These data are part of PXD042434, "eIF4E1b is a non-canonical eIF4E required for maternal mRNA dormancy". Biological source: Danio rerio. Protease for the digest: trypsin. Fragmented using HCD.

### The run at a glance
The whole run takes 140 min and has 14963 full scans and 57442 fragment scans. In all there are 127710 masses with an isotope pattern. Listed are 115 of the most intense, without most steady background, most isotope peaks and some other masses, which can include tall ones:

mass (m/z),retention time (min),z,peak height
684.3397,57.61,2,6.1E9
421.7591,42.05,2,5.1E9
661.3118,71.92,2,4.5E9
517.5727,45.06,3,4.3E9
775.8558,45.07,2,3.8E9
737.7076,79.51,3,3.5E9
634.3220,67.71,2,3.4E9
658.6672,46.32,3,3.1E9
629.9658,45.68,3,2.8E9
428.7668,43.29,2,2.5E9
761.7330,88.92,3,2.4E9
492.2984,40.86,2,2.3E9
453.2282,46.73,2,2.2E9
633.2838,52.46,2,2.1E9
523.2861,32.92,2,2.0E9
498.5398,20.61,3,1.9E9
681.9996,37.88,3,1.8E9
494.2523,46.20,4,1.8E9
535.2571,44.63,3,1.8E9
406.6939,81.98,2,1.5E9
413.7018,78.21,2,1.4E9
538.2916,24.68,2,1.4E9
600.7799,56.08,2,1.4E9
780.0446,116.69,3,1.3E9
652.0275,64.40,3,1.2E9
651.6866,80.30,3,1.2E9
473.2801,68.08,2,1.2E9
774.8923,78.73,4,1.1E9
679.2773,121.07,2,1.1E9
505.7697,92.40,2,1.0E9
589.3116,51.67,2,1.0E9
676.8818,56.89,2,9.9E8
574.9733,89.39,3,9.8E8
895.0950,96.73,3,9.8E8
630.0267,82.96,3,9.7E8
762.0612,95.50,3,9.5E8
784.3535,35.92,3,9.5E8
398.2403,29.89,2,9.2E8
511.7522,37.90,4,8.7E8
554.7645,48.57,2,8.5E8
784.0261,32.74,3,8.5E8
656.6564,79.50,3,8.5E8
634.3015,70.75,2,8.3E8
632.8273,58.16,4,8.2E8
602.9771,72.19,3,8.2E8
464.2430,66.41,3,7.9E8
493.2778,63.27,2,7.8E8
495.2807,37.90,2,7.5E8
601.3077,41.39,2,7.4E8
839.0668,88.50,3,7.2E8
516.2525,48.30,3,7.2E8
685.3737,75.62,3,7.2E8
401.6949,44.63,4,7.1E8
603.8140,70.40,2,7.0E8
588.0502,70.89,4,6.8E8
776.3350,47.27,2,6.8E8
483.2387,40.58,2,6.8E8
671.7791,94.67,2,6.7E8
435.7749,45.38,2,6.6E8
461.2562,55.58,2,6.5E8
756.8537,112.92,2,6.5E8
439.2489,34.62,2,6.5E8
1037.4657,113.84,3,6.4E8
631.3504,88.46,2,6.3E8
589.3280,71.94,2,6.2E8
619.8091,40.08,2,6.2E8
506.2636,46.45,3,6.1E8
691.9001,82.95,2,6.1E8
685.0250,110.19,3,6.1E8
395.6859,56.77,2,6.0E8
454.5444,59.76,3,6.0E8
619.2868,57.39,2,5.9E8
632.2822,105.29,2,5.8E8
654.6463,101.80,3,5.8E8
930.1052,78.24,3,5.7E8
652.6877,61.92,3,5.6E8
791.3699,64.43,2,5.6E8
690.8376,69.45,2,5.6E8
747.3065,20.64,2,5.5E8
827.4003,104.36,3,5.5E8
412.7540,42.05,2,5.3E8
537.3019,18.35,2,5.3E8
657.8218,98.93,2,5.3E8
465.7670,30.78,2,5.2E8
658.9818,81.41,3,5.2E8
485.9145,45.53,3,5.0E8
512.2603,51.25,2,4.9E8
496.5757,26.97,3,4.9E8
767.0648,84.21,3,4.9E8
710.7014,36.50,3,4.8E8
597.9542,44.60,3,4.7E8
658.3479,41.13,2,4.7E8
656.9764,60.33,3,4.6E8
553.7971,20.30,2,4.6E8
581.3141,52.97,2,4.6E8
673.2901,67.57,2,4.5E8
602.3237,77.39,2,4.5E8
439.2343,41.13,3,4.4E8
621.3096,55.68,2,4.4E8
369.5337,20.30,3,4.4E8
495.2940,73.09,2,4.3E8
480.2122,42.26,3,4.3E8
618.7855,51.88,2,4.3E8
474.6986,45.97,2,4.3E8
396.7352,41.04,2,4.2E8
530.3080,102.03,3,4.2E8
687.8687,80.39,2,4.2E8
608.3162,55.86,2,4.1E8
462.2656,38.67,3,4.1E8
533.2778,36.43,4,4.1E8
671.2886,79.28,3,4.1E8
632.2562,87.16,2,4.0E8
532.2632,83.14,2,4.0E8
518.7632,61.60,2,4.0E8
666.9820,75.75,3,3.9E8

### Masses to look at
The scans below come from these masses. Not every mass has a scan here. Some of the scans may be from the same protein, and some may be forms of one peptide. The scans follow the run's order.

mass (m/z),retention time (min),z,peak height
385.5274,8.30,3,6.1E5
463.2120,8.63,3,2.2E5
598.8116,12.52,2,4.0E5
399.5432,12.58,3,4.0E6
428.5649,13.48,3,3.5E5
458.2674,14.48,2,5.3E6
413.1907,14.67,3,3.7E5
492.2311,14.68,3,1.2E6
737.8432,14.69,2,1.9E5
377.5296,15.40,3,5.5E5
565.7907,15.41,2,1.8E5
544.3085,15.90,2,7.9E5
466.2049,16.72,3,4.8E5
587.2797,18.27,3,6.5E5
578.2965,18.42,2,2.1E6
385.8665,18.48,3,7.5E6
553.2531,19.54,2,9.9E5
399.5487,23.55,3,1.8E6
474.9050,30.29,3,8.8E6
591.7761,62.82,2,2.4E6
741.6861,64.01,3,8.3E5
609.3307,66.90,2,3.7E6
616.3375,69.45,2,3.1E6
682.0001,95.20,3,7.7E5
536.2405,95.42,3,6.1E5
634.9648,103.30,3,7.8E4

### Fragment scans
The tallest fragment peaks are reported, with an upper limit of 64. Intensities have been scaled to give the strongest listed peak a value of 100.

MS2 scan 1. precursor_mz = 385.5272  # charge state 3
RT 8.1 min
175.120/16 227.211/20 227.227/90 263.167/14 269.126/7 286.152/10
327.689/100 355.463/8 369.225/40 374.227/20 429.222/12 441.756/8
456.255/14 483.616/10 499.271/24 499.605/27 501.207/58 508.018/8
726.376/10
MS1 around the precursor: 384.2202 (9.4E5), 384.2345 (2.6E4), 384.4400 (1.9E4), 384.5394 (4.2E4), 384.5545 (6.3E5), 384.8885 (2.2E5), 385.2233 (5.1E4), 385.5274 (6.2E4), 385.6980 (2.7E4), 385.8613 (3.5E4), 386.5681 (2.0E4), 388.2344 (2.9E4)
Best match: RGGDDERPPR (confidence 85%)
Fragment annotation: {"y1": 175.120, "y3": 369.225, "y4^2": 263.167, "y5^2": 327.689, "b5": 501.207, "int. ER": 286.152}

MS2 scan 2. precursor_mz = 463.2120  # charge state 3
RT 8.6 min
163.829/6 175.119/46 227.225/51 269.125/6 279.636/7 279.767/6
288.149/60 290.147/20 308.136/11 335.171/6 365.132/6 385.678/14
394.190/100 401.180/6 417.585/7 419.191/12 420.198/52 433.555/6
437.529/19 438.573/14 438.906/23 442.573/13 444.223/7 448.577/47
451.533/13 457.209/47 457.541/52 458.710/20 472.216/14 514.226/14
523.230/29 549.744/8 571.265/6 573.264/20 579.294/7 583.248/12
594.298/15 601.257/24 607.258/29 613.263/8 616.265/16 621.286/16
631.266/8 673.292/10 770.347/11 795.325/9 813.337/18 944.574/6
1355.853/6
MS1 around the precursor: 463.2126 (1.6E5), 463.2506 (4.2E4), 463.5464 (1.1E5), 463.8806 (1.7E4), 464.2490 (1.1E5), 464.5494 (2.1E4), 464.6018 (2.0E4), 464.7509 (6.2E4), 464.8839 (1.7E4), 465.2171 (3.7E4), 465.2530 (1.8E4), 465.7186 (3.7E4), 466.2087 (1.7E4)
Best match: EGREEPDREDR (confidence 99%)
Fragment annotation: {"y1": 175.119, "y2": 290.147, "y3": 419.191, "y4^2": 288.149, "y6^2": 394.190, "y7^2": 458.710, "y8^2": 523.230, "y10^3": 420.198, "b4": 472.216, "b5": 601.257, "b7": 813.337, "b9^2": 549.744, "b10^2": 607.258, "y3-18": 401.180, "y4-17^2": 279.636, "y5-17": 673.292, "y6-17": 770.347, "y6-17^2": 385.678, "y8-18^2": 514.226, "b5-18": 583.248, "b7-18": 795.325, "a4": 444.223, "a5": 573.264, "p-18^3": 457.209, "p-17^3": 457.541}

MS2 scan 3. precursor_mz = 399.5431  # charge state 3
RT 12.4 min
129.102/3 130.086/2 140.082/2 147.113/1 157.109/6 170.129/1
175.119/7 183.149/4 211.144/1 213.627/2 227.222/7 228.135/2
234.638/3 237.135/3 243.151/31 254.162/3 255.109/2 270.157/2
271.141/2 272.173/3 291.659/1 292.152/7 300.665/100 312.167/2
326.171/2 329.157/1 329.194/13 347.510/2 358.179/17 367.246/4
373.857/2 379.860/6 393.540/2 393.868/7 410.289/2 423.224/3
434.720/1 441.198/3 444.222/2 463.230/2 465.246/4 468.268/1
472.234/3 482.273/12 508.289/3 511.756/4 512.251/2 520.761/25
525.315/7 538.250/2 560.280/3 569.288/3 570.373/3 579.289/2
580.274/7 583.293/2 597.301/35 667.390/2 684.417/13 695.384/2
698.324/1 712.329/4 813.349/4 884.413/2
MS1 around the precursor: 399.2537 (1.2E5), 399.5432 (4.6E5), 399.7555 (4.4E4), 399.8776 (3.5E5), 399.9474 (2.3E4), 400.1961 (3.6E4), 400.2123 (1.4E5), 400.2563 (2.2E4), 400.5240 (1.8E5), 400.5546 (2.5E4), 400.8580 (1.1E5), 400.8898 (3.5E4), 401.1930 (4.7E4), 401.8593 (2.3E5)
Best match: RPIDDDRGPR (confidence 99%)
Fragment annotation: {"y1": 175.119, "y2": 272.173, "y3": 329.194, "y4^2": 243.151, "y5^2": 300.665, "y6^2": 358.179, "y8^2": 472.234, "y9^2": 520.761, "y9^3": 347.510, "b2": 254.162, "b3": 367.246, "b4": 482.273, "b5": 597.301, "b6": 712.329, "b7^2": 434.720, "b8^2": 463.230, "b9^2": 511.756, "y1-18": 157.109, "y3-17": 312.167, "y4-17": 468.268, "y4-17^2": 234.638, "y5-17": 583.293, "y5-18^2": 291.659, "y5-17^2": 292.152, "y6-17": 698.324, "y7-17": 813.349, "y9-17^2": 512.251, "b2-17": 237.135, "b4-17": 465.246, "b5-18": 579.289, "b5-17": 580.274, "p-18^3": 393.540, "p-17^3": 393.868, "int. PI-28": 183.149, "int. PI": 211.144, "int. PID": 326.171, "int. DRG": 329.157, "int. PIDD": 441.198}

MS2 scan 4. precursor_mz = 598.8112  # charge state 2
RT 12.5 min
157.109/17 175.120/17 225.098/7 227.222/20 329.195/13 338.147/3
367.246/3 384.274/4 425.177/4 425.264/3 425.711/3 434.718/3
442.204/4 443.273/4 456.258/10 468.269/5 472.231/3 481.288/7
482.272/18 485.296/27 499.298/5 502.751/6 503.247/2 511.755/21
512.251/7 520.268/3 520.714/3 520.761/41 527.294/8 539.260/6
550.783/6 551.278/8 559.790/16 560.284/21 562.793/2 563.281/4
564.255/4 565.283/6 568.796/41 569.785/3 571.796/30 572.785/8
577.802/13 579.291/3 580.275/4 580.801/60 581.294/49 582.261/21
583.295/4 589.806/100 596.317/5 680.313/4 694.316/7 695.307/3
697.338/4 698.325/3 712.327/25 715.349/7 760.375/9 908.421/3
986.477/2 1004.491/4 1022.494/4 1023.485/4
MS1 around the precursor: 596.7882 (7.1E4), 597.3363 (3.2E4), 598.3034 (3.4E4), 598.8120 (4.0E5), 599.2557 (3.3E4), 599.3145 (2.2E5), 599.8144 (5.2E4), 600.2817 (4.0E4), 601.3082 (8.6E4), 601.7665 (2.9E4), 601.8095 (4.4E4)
The same neutral mass as scan 3, in a different charge state and at about the same time. Shared peaks include that scan's b4, b6, b7^2, b9^2, y1, y3, y8^2 and y9^2.
Best match: RPIDDDRGPR (confidence 99%)
Fragment annotation: {"y1": 175.120, "y3": 329.195, "y4": 485.296, "y6": 715.349, "y8^2": 472.231, "y9^2": 520.761, "b3": 367.246, "b4": 482.272, "b6": 712.327, "b7^2": 434.718, "b9": 1022.494, "b9^2": 511.755, "y1-18": 157.109, "y4-17": 468.269, "y5-17": 583.295, "y6-18": 697.338, "y6-17": 698.325, "y9-17": 1023.485, "y9-17^2": 512.251, "b5-18": 579.291, "b5-17": 580.275, "b6-18": 694.316, "b6-17": 695.307, "b7-18^2": 425.711, "b8-17": 908.421, "b9-18": 1004.491, "b9-18^2": 502.751, "b9-17^2": 503.247, "p-18^2": 589.806}

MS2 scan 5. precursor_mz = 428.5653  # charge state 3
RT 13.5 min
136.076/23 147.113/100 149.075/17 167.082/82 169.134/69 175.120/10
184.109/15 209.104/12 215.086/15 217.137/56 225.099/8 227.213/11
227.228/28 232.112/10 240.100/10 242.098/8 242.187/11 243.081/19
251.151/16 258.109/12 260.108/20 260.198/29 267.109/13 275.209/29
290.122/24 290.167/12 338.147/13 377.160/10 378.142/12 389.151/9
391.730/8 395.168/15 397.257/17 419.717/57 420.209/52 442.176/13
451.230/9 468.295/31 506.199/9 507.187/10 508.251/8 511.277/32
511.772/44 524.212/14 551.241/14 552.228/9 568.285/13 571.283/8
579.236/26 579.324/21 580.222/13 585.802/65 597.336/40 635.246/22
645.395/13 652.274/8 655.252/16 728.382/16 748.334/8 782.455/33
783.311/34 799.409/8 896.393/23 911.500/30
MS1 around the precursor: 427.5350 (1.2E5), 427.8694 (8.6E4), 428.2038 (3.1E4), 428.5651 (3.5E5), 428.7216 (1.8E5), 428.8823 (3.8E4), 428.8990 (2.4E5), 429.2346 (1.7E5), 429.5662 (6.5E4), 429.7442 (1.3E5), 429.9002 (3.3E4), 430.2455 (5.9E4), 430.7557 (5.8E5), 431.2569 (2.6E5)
Best match: IMQEHEQIKK (confidence 99%)
Fragment annotation: {"y1": 147.113, "y2": 275.209, "y5": 645.395, "y6": 782.455, "y6^2": 391.730, "y7": 911.500, "y9^2": 585.802, "b7": 896.393, "y8-18^2": 511.277, "y8-17^2": 511.772, "a2": 217.137, "int. QEH-18": 377.160, "int. MQE": 389.151, "int. QEH": 395.168, "int. HEQI": 508.251, "int. QEHE": 524.212}

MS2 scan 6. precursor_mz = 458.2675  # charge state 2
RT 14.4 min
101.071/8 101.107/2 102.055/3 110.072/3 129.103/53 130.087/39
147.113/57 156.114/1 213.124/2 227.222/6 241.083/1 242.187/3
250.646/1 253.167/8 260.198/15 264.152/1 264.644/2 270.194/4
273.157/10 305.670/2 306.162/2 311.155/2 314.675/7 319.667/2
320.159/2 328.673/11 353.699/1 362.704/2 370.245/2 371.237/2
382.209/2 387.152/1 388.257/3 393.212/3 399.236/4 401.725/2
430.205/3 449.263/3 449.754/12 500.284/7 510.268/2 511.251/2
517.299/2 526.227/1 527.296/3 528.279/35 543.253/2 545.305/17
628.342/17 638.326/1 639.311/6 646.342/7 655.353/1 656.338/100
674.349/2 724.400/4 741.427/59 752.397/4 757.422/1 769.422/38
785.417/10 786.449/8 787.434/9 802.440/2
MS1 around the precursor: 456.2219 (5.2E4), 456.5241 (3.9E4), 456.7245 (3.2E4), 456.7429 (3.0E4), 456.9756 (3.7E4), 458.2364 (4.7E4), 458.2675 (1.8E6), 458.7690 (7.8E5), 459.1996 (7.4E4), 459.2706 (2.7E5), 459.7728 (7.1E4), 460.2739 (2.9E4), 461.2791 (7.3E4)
Best match: IREEQLK (confidence 95%)
Fragment annotation: {"y1": 147.113, "y2": 260.198, "y3": 388.257, "y4": 517.299, "y5": 646.342, "y6": 802.440, "y6^2": 401.725, "b2": 270.194, "b3": 399.236, "b4": 528.279, "b4^2": 264.644, "b5": 656.338, "b5^2": 328.673, "b6": 769.422, "y1-18": 129.103, "y1-17": 130.087, "y2-18": 242.187, "y3-18": 370.245, "y6-17": 785.417, "y6-17^2": 393.212, "b2-17": 253.167, "b3-17": 382.209, "b4-18": 510.268, "b4-17": 511.251, "b5-18": 638.326, "b5-17": 639.311, "b5-18^2": 319.667, "b5-17^2": 320.159, "b6-17": 752.397, "a3": 371.237, "a4": 500.284, "a5": 628.342, "a6": 741.427, "p-18^2": 449.263, "p-17^2": 449.754, "int. EEQ": 387.152, "int. REEQ": 543.253, "immonium Q": 101.071, "immonium K": 101.107, "immonium E": 102.055}

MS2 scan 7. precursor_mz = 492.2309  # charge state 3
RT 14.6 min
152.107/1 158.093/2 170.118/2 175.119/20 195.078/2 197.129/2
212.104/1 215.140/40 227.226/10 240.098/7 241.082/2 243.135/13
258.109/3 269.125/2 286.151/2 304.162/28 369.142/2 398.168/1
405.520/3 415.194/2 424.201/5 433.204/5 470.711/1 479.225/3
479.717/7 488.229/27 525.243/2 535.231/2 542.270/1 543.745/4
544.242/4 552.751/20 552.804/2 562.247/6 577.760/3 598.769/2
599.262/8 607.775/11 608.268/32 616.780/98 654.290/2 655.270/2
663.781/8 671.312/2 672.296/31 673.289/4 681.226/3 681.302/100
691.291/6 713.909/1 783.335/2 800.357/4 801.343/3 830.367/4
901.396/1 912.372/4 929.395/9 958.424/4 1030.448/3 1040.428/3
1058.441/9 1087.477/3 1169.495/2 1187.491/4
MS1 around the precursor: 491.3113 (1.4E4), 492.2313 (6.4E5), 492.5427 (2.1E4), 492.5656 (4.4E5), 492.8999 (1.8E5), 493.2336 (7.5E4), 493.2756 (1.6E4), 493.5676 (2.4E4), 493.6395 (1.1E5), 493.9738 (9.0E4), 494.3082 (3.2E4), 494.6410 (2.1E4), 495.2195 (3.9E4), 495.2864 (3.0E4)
Best match: LEQEQREEEER (confidence 99%)
Fragment annotation: {"y1": 175.119, "y2": 304.162, "y3": 433.204, "y4": 562.247, "y5": 691.291, "y6^2": 424.201, "y7^2": 488.229, "y8^2": 552.751, "y9^2": 616.780, "y10^2": 681.302, "b2": 243.135, "y1-17": 158.093, "y2-18": 286.151, "y3-18": 415.194, "y4-18": 544.242, "y6-17": 830.367, "y7-17": 958.424, "y7-18^2": 479.225, "y7-17^2": 479.717, "y8-17": 1087.477, "y8-18^2": 543.745, "y9-18^2": 607.775, "y9-17^2": 608.268, "y10-18^2": 672.296, "a2": 215.140, "int. EQ-18": 240.098, "int. EQ": 258.109, "int. QEQR": 542.270}

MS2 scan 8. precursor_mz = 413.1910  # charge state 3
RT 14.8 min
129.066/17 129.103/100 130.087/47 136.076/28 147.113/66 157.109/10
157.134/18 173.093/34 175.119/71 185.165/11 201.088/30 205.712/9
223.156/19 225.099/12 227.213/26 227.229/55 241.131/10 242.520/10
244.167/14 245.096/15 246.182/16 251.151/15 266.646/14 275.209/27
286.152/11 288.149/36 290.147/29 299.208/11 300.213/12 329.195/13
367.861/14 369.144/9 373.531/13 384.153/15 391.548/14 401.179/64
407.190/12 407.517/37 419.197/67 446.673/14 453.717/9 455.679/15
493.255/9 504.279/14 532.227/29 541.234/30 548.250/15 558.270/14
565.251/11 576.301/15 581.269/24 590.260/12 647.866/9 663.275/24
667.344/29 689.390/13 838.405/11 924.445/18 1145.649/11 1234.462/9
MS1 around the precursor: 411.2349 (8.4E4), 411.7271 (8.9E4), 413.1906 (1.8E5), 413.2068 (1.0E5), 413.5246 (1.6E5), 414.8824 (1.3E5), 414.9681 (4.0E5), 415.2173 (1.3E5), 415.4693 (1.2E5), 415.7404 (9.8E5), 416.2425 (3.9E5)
Best match: REDFDREDR (confidence 98%)
Fragment annotation: {"y1": 175.119, "y2": 290.147, "y4^2": 288.149, "y6^2": 419.197, "y8^2": 541.234, "b2": 286.152, "b3": 401.179, "b4": 548.250, "b5": 663.275, "b8^2": 532.227, "y1-18": 157.109, "y4-17": 558.270, "b3-17": 384.153, "p-18^3": 407.190, "p-17^3": 407.517}

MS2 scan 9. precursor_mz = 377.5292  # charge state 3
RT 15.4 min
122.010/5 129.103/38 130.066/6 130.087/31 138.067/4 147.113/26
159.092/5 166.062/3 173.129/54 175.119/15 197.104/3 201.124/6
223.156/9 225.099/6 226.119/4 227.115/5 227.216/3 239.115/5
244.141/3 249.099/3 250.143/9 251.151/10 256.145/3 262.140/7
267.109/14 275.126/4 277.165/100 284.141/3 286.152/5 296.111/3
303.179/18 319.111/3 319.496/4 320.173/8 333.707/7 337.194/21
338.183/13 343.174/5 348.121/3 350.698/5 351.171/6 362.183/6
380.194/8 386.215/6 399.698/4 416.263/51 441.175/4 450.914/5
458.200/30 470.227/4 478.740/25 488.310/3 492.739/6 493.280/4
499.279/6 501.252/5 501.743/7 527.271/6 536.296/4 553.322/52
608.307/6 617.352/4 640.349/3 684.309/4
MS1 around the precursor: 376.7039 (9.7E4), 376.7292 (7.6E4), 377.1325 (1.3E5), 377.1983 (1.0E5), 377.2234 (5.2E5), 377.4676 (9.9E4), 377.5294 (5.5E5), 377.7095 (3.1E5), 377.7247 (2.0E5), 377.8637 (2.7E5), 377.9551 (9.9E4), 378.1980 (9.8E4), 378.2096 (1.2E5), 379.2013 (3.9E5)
Best match: RGEDSRPWK (confidence 99%)
Fragment annotation: {"y1": 147.113, "y5^2": 337.194, "b3": 343.174, "b4": 458.200, "b6^2": 351.171, "b7^2": 399.698, "b8^2": 492.739, "y1-18": 129.103, "y1-17": 130.087, "y8-18^2": 478.740, "b2-17": 197.104, "b4-17": 441.175, "b6-17": 684.309, "int. SRPW": 527.271, "immonium W": 159.092}

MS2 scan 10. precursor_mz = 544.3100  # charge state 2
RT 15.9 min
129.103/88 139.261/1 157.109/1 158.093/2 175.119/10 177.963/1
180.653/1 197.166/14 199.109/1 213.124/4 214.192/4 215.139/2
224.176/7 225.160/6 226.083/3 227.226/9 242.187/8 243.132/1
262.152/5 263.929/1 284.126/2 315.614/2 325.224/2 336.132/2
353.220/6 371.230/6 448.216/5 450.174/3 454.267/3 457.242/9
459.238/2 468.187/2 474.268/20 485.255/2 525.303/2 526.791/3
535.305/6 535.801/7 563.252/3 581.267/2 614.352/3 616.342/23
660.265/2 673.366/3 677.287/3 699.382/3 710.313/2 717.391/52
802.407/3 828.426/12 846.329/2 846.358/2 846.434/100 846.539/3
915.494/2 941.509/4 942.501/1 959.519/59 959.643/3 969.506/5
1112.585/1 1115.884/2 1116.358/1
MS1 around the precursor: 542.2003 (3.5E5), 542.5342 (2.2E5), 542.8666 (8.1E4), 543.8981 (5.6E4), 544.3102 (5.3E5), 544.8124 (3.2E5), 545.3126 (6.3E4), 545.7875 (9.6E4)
Best match: KLETAAPTTR (confidence 99%)
Fragment annotation: {"y1": 175.119, "y4": 474.268, "y6": 616.342, "y7": 717.391, "y8": 846.434, "y9": 959.519, "b2": 242.187, "b3": 371.230, "b6": 614.352, "y1-18": 157.109, "y1-17": 158.093, "y4-17": 457.242, "y7-18": 699.382, "y8-18": 828.426, "y9-18": 941.509, "b2-18": 224.176, "b2-17": 225.160, "b3-18": 353.220, "b4-18": 454.267, "b5-18": 525.303, "a2": 214.192, "p-18^2": 535.305, "p-17^2": 535.801, "int. PT": 199.109, "int. LE-28": 215.139, "int. LE": 243.132}

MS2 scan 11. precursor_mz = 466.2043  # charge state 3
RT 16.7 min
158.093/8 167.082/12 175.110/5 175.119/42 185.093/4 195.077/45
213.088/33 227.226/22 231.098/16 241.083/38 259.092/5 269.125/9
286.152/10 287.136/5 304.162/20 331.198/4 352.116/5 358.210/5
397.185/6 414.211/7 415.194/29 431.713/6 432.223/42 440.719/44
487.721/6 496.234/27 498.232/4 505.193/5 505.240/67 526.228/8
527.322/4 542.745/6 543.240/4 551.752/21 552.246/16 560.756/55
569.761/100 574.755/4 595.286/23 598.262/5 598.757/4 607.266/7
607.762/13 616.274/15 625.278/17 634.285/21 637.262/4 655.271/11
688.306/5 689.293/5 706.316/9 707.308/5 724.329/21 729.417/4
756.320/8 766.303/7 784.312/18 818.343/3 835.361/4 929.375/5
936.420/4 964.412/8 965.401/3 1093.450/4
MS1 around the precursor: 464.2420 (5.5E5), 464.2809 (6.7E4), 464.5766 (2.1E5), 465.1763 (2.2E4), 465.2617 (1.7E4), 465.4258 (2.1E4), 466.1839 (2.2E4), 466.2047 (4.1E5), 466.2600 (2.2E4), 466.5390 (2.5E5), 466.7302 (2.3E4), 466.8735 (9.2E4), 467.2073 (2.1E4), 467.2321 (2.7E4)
Best match: EEEEREYQER (confidence 99%)
Fragment annotation: {"y1": 175.119, "y2": 304.162, "y3": 432.223, "y4": 595.286, "y5": 724.329, "y6^2": 440.719, "y7^2": 505.240, "y8^2": 569.761, "y9^2": 634.285, "b2": 259.092, "b8": 1093.450, "y1-17": 158.093, "y2-18": 286.152, "y2-17": 287.136, "y3-18": 414.211, "y3-17": 415.194, "y5-18": 706.316, "y5-17": 707.308, "y6-18^2": 431.713, "y7-18^2": 496.234, "y8-18^2": 560.756, "y9-18^2": 625.278, "b2-18": 241.083, "b5-18": 655.271, "b6-18": 784.312, "a2": 231.098}

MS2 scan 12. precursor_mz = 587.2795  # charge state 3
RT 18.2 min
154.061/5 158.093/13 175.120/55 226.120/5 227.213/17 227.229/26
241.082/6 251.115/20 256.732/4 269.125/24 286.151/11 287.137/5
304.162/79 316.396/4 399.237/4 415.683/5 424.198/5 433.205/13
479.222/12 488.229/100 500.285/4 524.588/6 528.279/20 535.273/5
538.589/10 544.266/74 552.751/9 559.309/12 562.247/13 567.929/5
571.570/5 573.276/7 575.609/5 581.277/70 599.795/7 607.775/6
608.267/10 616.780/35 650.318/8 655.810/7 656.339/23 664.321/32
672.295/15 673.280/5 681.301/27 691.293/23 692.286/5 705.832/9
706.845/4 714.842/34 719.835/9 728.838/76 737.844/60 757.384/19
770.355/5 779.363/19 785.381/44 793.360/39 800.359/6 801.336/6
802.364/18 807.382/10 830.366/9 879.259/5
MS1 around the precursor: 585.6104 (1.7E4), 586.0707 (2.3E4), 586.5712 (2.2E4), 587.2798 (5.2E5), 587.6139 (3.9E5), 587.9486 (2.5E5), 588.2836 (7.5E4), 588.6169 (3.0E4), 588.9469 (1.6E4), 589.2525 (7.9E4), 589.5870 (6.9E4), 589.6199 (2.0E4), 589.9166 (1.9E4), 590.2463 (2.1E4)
Relative to scan 7, this peptide measures about 285.15 Da heavier. Recurring here: that scan's y3, y4, y5, y6^2, y7^2, y8^2, y9^2 and y10^2. Moved by the same mass: that scan's b2 to 528.279 (b4 here).
Best match: ERLEQEQREEEER (confidence 99%)
Fragment annotation: {"y1": 175.120, "y2": 304.162, "y3": 433.205, "y4": 562.247, "y5": 691.293, "y6^2": 424.198, "y7^2": 488.229, "y8^2": 552.751, "y9^2": 616.780, "y10^2": 681.301, "y11^2": 737.844, "y12^3": 544.266, "b2": 286.151, "b3": 399.237, "b4": 528.279, "b5": 656.339, "b6": 785.381, "b8^2": 535.273, "b9^2": 599.795, "b10^2": 664.321, "b11^2": 728.838, "b12^2": 793.360, "y1-17": 158.093, "y2-17": 287.137, "y5-18": 673.280, "y6-17": 830.366, "y6-17^2": 415.683, "y7-18^2": 479.222, "y9-18^2": 607.775, "y9-17^2": 608.267, "y10-18^2": 672.295, "y12-17^2": 807.382, "b2-17": 269.125, "b10-17^2": 655.810, "b11-18^2": 719.835, "a4": 500.285, "a6": 757.384, "p-18^3": 581.277}

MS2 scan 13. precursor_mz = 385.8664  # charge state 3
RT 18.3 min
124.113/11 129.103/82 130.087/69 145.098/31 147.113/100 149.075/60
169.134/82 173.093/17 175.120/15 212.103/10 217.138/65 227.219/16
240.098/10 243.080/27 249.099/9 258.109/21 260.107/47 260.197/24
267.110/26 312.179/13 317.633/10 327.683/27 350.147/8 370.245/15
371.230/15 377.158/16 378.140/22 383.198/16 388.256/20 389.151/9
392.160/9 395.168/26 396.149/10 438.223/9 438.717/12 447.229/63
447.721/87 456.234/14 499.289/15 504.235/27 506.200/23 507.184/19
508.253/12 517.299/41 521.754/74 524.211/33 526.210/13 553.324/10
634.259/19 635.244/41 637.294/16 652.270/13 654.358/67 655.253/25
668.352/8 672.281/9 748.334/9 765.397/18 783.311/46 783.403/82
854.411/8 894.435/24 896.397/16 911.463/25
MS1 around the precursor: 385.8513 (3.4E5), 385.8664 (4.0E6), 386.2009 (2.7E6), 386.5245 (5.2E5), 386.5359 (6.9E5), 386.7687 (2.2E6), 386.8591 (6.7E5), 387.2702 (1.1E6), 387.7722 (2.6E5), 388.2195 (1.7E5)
Relative to scan 5, this peptide measures about 128.10 Da lighter. Shared peaks include scan 5's b7 and y1. Shifted by that mass, divided by the ion's charge: scan 5's y5 to 517.299 (y4 here), y6 to 654.358 (y5 here), y6^2 to 327.683 (y5^2 here), y7 to 783.403 (y6 here), y9^2 to 521.754 (y8^2 here).
Best match: IMQEHEQIK (confidence 99%)
Fragment annotation: {"y1": 147.113, "y2": 260.197, "y3": 388.256, "y4": 517.299, "y5": 654.358, "y5^2": 327.683, "y6": 783.403, "y7": 911.463, "y7^2": 456.234, "y8^2": 521.754, "b7": 896.397, "y1-18": 129.103, "y1-17": 130.087, "y3-18": 370.245, "y3-17": 371.230, "y4-18": 499.289, "y6-18": 765.397, "y6-18^2": 383.198, "y7-17": 894.435, "y7-18^2": 447.229, "y7-17^2": 447.721, "a2": 217.138, "int. QE-18": 240.098, "int. EH-18": 249.099, "int. QE": 258.109, "int. MQ": 260.107, "int. EH": 267.110, "int. QEH-18": 377.158, "int. EHE-18": 378.140, "int. MQE": 389.151, "int. QEH": 395.168, "int. EHE": 396.149, "int. HEQI": 508.253, "int. QEHE": 524.211, "int. MQEH": 526.210}

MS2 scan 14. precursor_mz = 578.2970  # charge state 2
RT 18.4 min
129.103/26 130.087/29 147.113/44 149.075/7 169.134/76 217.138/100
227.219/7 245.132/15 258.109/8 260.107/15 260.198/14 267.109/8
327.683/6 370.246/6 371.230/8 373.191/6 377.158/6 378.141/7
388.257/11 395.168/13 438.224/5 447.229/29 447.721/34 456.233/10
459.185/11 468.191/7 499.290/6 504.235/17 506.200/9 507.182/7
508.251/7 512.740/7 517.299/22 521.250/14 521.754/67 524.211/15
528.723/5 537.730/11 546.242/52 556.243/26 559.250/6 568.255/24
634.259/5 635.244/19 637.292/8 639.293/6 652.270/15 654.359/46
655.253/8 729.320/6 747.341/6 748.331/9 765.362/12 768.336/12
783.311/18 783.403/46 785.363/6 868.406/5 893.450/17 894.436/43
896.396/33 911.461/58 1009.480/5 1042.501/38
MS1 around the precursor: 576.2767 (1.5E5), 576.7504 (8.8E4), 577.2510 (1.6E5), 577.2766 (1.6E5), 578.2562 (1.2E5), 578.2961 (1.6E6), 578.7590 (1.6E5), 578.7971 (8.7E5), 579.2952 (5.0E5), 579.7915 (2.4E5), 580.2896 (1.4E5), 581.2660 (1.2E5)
Same neutral mass as scan 13, in a different charge state and at about the same time. Recurring here: that scan's y3, y4, y5, y5^2, y6, y7, y7^2 and y8^2.
Best match: IMQEHEQIK (confidence 99%)
Fragment annotation: {"y1": 147.113, "y2": 260.198, "y3": 388.257, "y4": 517.299, "y5": 654.359, "y5^2": 327.683, "y6": 783.403, "y7": 911.461, "y7^2": 456.233, "y8": 1042.501, "y8^2": 521.754, "b2": 245.132, "b3": 373.191, "b5": 639.293, "b6": 768.336, "b7": 896.396, "b8": 1009.480, "y1-18": 129.103, "y1-17": 130.087, "y3-18": 370.246, "y3-17": 371.230, "y4-18": 499.290, "y7-18": 893.450, "y7-17": 894.436, "y7-18^2": 447.229, "y7-17^2": 447.721, "a2": 217.138, "a7": 868.406, "int. QE": 258.109, "int. MQ": 260.107, "int. EH": 267.109, "int. QEH-18": 377.158, "int. QEH": 395.168, "int. HEQI": 508.251, "int. QEHE": 524.211}

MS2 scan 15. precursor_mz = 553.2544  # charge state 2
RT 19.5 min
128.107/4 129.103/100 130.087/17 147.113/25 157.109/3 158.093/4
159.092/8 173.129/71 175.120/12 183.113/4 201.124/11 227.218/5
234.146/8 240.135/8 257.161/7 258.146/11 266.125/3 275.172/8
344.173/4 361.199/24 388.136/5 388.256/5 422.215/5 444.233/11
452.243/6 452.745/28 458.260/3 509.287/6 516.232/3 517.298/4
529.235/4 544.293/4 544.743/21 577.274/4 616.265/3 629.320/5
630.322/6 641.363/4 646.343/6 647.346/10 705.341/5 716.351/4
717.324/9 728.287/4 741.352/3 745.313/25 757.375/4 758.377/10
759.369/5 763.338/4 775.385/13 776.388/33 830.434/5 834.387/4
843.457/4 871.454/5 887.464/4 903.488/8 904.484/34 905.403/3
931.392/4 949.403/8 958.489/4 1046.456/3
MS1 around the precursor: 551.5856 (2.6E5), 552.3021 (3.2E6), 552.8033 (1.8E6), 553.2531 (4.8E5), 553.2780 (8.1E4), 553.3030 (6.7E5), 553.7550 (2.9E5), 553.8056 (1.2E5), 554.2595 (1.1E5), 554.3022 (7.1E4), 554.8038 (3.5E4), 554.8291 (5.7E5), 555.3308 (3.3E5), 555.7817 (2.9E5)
Best match: RGEGESEWR (confidence 99%)
Fragment annotation: {"y1": 175.120, "y2": 361.199, "y4": 577.274, "y6": 763.338, "y8": 949.403, "b5": 529.235, "b6": 616.265, "b7": 745.313, "b8": 931.392, "y1-18": 157.109, "y1-17": 158.093, "y2-17": 344.173, "b7-17": 728.287, "p-17^2": 544.743, "immonium W": 159.092}

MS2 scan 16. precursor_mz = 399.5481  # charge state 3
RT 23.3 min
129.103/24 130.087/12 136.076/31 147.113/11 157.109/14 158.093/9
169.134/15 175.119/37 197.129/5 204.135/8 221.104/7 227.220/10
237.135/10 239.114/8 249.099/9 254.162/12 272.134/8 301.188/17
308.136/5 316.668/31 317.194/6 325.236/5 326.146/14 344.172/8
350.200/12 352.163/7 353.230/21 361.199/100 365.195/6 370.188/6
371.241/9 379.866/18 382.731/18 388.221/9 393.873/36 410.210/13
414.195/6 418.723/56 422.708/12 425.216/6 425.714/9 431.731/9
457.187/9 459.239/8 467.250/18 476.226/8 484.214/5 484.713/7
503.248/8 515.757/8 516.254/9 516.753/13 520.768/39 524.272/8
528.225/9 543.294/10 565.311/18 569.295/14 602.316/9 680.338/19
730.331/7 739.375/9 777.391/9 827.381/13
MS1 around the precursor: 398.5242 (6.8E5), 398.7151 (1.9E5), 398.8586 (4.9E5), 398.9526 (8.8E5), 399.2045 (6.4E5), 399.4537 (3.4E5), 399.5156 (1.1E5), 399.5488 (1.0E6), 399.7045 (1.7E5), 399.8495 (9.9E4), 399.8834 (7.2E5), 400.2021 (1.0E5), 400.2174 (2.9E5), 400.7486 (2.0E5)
Best match: RPVPDRDWR (confidence 99%)
Fragment annotation: {"y1": 175.119, "y2": 361.199, "y3": 476.226, "y4^2": 316.668, "y6^2": 422.708, "y8^2": 520.768, "b2": 254.162, "b3": 353.230, "b5": 565.311, "b7^2": 418.723, "y1-18": 157.109, "y1-17": 158.093, "y2-17": 344.172, "y5-17": 730.331, "y6-17": 827.381, "y6-17^2": 414.195, "b2-17": 237.135, "b7-17^2": 410.210, "b8-17^2": 503.248, "a3": 325.236, "p-17^3": 393.873, "int. PV-28": 169.134, "int. PV": 197.129, "int. DR": 272.134, "int. PDRD": 484.214, "int. PVPDRD": 680.338}

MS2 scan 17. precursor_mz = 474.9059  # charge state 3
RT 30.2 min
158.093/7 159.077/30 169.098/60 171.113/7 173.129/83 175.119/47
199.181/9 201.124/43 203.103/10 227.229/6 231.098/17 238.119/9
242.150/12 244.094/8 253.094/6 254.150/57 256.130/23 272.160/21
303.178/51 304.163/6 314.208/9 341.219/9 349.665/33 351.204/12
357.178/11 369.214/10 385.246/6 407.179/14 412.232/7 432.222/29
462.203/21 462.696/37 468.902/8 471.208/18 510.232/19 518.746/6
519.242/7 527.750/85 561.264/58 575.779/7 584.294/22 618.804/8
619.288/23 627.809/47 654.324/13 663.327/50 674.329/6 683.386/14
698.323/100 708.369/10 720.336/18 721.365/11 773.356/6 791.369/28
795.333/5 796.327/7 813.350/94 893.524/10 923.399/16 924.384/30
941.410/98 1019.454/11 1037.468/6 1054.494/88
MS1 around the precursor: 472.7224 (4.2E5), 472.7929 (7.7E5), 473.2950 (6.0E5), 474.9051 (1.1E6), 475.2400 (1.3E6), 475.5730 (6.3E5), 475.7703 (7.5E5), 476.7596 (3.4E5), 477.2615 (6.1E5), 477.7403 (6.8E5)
Best match: PASILQDHEEQR (confidence 99%)
Fragment annotation: {"y1": 175.119, "y2": 303.178, "y3": 432.222, "y4": 561.264, "y5": 698.323, "y5^2": 349.665, "y6": 813.350, "y6^2": 407.179, "y7": 941.410, "y7^2": 471.208, "y8": 1054.494, "y8^2": 527.750, "y9^2": 584.294, "y10^2": 627.809, "y11^2": 663.327, "b2": 169.098, "b3": 256.130, "b4": 369.214, "y1-17": 158.093, "y6-18": 795.333, "y6-17": 796.327, "y7-18": 923.399, "y7-17": 924.384, "y7-18^2": 462.203, "y7-17^2": 462.696, "y8-17": 1037.468, "y8-18^2": 518.746, "y8-17^2": 519.242, "y9-17^2": 575.779, "y10-18^2": 618.804, "y11-18^2": 654.324, "b3-18": 238.119, "b4-18": 351.204, "a4": 341.219, "p-18^3": 468.902, "int. AS": 159.077, "int. SI-28": 173.129, "int. SI": 201.124, "int. LQ": 242.150, "int. QD": 244.094, "int. DH": 253.094, "int. ASI-18": 254.150, "int. ASI": 272.160, "int. SIL": 314.208, "int. LQD": 357.178, "int. ASIL": 385.246}

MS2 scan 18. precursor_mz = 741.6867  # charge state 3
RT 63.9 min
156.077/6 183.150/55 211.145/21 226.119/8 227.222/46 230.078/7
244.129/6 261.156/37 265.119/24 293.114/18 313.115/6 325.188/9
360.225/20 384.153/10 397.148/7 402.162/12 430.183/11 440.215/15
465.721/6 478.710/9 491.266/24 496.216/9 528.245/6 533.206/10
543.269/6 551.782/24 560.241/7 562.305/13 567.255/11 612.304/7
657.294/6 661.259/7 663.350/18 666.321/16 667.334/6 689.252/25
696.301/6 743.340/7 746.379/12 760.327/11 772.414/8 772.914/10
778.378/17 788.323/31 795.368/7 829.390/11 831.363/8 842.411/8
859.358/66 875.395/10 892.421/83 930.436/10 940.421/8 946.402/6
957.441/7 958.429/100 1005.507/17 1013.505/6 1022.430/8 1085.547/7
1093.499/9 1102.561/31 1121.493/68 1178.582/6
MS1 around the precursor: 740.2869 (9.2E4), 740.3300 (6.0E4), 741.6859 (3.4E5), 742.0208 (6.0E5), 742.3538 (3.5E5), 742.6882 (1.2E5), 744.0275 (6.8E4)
Best match: YESGDHVAVYPINDTAMVNK (confidence 99%)
Fragment annotation: {"y2": 261.156, "y3": 360.225, "y4": 491.266, "y5": 562.305, "y6": 663.350, "y7": 778.378, "y8": 892.421, "y9": 1005.507, "y10": 1102.561, "y10^2": 551.782, "b2": 293.114, "b6": 689.252, "b7": 788.323, "b8": 859.358, "b8^2": 430.183, "b9": 958.429, "b10": 1121.493, "b12^2": 666.321, "y2-17": 244.129, "y8-17": 875.395, "y10-17^2": 543.269, "b9-18": 940.421, "a2": 265.119, "a6": 661.259, "a7": 760.327, "a8": 831.363, "a9": 930.436, "a10": 1093.499, "int. PI-28": 183.150, "int. PI": 211.145, "int. ND": 230.078, "int. PIN": 325.188, "int. SGDH": 397.148, "int. NDTA": 402.162, "int. PIND": 440.215, "int. PINDTA": 612.304}

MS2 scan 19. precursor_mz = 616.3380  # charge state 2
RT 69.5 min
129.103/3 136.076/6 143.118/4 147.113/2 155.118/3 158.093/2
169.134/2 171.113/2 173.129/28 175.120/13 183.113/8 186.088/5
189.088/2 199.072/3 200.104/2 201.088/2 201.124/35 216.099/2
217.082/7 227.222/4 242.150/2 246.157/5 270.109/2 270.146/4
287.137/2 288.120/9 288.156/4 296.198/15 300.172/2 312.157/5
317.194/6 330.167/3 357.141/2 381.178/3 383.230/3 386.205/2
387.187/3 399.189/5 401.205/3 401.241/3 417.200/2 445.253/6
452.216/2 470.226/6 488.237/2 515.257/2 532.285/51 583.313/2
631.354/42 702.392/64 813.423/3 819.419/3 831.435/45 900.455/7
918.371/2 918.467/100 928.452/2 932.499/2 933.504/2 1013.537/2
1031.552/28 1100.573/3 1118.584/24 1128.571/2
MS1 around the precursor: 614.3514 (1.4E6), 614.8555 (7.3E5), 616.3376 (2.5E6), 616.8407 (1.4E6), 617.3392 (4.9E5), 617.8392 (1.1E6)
Best match: LSLSEAVSQAAR (confidence 99%)
Fragment annotation: {"y1": 175.120, "y2": 246.157, "y3": 317.194, "y4": 445.253, "y5": 532.285, "y6": 631.354, "y7": 702.392, "y8": 831.435, "y9": 918.467, "y10": 1031.552, "y11": 1118.584, "b2": 201.124, "b4": 401.241, "y1-17": 158.093, "y5-17": 515.257, "y8-18": 813.423, "y9-18": 900.455, "y10-18": 1013.537, "y11-18": 1100.573, "b2-18": 183.113, "b3-18": 296.198, "b4-18": 383.230, "b6-18": 583.313, "a2": 173.129, "int. AV-28": 143.118, "int. AV": 171.113, "int. SE-28": 189.088, "int. SE-18": 199.072, "int. QA": 200.104, "int. EA": 201.088, "int. SQ": 216.099, "int. SE": 217.082, "int. SEA-18": 270.109, "int. SLS-18": 270.146, "int. SQA": 287.137, "int. SEA": 288.120, "int. SLS": 288.156, "int. LSE-18": 312.157, "int. LSE": 330.167, "int. AVSQ": 386.205, "int. SEAV": 387.187, "int. LSEA": 401.205, "int. SLSE": 417.200}

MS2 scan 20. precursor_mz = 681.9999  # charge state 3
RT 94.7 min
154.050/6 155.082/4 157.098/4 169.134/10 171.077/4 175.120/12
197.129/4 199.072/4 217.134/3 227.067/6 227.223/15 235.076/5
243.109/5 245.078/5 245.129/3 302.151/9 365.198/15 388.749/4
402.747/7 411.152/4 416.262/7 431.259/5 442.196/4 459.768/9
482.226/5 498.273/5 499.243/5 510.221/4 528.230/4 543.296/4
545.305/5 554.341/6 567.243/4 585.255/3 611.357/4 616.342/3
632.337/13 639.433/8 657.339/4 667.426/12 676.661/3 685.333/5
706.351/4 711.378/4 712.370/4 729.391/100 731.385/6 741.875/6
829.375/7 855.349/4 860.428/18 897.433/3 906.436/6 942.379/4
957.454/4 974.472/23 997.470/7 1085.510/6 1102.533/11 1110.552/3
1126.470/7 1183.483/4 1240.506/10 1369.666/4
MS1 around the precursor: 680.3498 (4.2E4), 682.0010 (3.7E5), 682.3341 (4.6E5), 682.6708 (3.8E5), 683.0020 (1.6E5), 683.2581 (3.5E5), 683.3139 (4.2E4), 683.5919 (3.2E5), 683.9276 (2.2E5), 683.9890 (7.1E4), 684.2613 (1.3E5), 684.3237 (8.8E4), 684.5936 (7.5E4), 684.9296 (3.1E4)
Best match: EDSPVGPFLQNMPSEQIR (confidence 99%)
Fragment annotation: {"y1": 175.120, "y3": 416.262, "y4": 545.305, "y5": 632.337, "y6": 729.391, "y6^2": 365.198, "y7": 860.428, "y8": 974.472, "y9": 1102.533, "b2": 245.078, "b5": 528.230, "b6": 585.255, "b8": 829.375, "y6-18": 711.378, "y6-17": 712.370, "y8-17": 957.454, "y9-17": 1085.510, "b2-18": 227.067, "b4-18": 411.152, "b5-18": 510.221, "b6-18": 567.243, "int. GP": 155.082, "int. VG": 157.098, "int. PV-28": 169.134, "int. PV": 197.129, "int. PF-28": 217.134, "int. QN": 243.109, "int. PF": 245.129, "int. GPF": 302.151, "int. PSEQ": 442.196, "int. PVGPF": 498.273, "int. PVGPFL": 611.357}

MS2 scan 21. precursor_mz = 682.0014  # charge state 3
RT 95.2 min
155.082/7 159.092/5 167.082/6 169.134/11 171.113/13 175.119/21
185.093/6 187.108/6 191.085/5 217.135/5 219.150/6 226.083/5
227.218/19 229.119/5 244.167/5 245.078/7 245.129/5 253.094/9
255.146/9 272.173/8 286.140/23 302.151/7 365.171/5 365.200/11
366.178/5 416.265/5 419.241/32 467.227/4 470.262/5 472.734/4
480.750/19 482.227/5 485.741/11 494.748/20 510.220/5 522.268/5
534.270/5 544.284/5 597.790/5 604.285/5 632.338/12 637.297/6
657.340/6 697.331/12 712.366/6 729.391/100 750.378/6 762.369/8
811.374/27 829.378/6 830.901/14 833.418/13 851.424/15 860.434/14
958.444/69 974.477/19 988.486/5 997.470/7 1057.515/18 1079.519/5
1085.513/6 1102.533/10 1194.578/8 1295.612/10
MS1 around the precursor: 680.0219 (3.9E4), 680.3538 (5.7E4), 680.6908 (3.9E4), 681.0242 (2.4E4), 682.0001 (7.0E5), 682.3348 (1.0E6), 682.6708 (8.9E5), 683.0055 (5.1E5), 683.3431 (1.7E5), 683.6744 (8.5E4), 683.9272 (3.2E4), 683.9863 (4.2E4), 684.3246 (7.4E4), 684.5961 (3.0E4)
Same precursor as scan 20. Recurring here: scan 20's y1, y3, y5, y6, y6^2, y7, y8 and y9.
Best match: EDSPVGPFLQNMPSEQIR (confidence 99%)
Fragment annotation: {"y1": 175.119, "y3": 416.265, "y5": 632.338, "y6": 729.391, "y6^2": 365.200, "y7": 860.434, "y8": 974.477, "y9": 1102.533, "b2": 245.078, "b8": 829.378, "y6-17": 712.366, "y9-17": 1085.513, "y13-17^2": 750.378, "b5-18": 510.220, "int. GPF": 302.151}

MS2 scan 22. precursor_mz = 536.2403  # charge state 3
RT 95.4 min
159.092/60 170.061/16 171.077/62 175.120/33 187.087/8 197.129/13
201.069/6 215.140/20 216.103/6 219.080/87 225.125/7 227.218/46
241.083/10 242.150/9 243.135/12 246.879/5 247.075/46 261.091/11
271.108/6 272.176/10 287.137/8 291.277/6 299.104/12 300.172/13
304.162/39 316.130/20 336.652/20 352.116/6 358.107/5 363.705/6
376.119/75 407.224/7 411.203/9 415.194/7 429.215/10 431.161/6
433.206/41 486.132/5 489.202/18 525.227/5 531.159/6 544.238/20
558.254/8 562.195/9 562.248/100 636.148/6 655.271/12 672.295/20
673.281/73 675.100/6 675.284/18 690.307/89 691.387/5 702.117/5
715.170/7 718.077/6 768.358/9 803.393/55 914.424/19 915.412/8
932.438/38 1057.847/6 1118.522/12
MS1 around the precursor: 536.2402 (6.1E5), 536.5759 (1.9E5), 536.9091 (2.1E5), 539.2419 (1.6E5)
Best match: DMELWELQEEER (confidence 99%)
Fragment annotation: {"y1": 175.120, "y2": 304.162, "y3": 433.206, "y4": 562.248, "y5": 690.307, "y6": 803.393, "y7": 932.438, "y8": 1118.522, "y9^3": 411.203, "b2": 247.075, "b3": 376.119, "b4": 489.202, "b5": 675.284, "y2-17": 287.137, "y3-18": 415.194, "y4-18": 544.238, "y5-18": 672.295, "y5-17": 673.281, "y5-18^2": 336.652, "y7-18": 914.424, "y7-17": 915.412, "b3-18": 358.107, "a2": 219.080, "int. EL-28": 215.140, "int. EL-18": 225.125, "int. LQ": 242.150, "int. EL": 243.135, "int. ME": 261.091, "int. LW-28": 272.176, "int. LW": 300.172, "int. WE": 316.130, "int. ELW": 429.215, "int. ELWE": 558.254, "immonium W": 159.092}

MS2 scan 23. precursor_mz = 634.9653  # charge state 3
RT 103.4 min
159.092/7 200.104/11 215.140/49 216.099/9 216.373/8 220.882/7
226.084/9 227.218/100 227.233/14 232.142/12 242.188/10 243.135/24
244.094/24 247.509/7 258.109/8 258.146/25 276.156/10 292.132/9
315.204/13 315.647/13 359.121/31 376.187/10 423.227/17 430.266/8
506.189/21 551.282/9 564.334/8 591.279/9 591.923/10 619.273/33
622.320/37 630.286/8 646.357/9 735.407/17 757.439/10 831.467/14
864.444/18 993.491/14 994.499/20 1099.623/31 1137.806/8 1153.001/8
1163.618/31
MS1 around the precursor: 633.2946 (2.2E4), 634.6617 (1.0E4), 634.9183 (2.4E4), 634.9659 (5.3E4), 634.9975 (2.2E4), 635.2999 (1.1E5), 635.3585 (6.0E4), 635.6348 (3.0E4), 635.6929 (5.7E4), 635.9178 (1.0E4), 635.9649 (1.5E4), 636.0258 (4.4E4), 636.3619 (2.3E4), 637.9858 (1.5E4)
Best match: NEDFLYQEELAQFEK (confidence 99%)
Fragment annotation: {"y2": 276.156, "y3": 423.227, "y4": 551.282, "y5": 622.320, "y6": 735.407, "y7": 864.444, "y8": 993.491, "b2": 244.094, "b3": 359.121, "b4": 506.189, "b5": 619.273, "y2-18": 258.146, "b2-18": 226.084, "a2": 216.099, "a5": 591.279, "int. DFL": 376.187}

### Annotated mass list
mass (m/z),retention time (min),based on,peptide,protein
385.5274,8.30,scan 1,RGGDDERPPR,eif3a
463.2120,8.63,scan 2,EGREEPDREDR,eif3a
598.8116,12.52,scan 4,RPIDDDRGPR,eif3a
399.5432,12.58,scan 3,RPIDDDRGPR,eif3a
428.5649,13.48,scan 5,IMQEHEQIKK,eif3a
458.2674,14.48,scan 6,IREEQLK,eif3a
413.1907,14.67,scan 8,REDFDREDR,eif3a
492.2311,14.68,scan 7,LEQEQREEEER,eif3a
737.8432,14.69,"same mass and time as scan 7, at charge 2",LEQEQREEEER,eif3a
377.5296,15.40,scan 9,RGEDSRPWK,eif3a
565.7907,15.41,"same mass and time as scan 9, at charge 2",RGEDSRPWK,eif3a
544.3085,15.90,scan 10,KLETAAPTTR,porb
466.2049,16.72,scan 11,EEEEREYQER,eif3a
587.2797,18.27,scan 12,ERLEQEQREEEER,eif3a
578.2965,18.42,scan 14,IMQEHEQIK,eif3a
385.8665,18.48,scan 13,IMQEHEQIK,eif3a
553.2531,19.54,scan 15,RGEGESEWR,eif3a
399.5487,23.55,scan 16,RPVPDRDWR,eif3a
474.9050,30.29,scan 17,PASILQDHEEQR,eif3a
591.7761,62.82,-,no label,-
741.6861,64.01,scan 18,YESGDHVAVYPINDTAMVNK,porb
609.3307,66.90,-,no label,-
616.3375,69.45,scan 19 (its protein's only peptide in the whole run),LSLSEAVSQAAR,bag6 (rests on one peptide)
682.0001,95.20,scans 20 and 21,EDSPVGPFLQNMPSEQIR,eif3a
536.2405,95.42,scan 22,DMELWELQEEER,eif3a
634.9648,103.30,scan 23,NEDFLYQEELAQFEK,porb

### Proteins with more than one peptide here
- Scans 1, 2, 3, 4, 5, 6, 7, 8, 9, 11, 12, 13, 14, 15, 16, 17, 20, 21 and 22: 16 peptides of Eukaryotic translation initiation factor 3 subunit A (eif3a, Q6PCR7). These scans cover residues 503-520, 539-550, 624-633, 721-732, 817-823, 830-847, 898-915, 920-930, 963-972, 1012-1021, 1080-1088 and 1169-1177 of its 1267 residues.
- Scans 10, 18 and 23: 3 peptides of P450 (Cytochrome) oxidoreductase b isoform X1 (porb, A0AC58HA80). These scans cover residues 50-59, 308-327 and 563-577 of its 671 residues.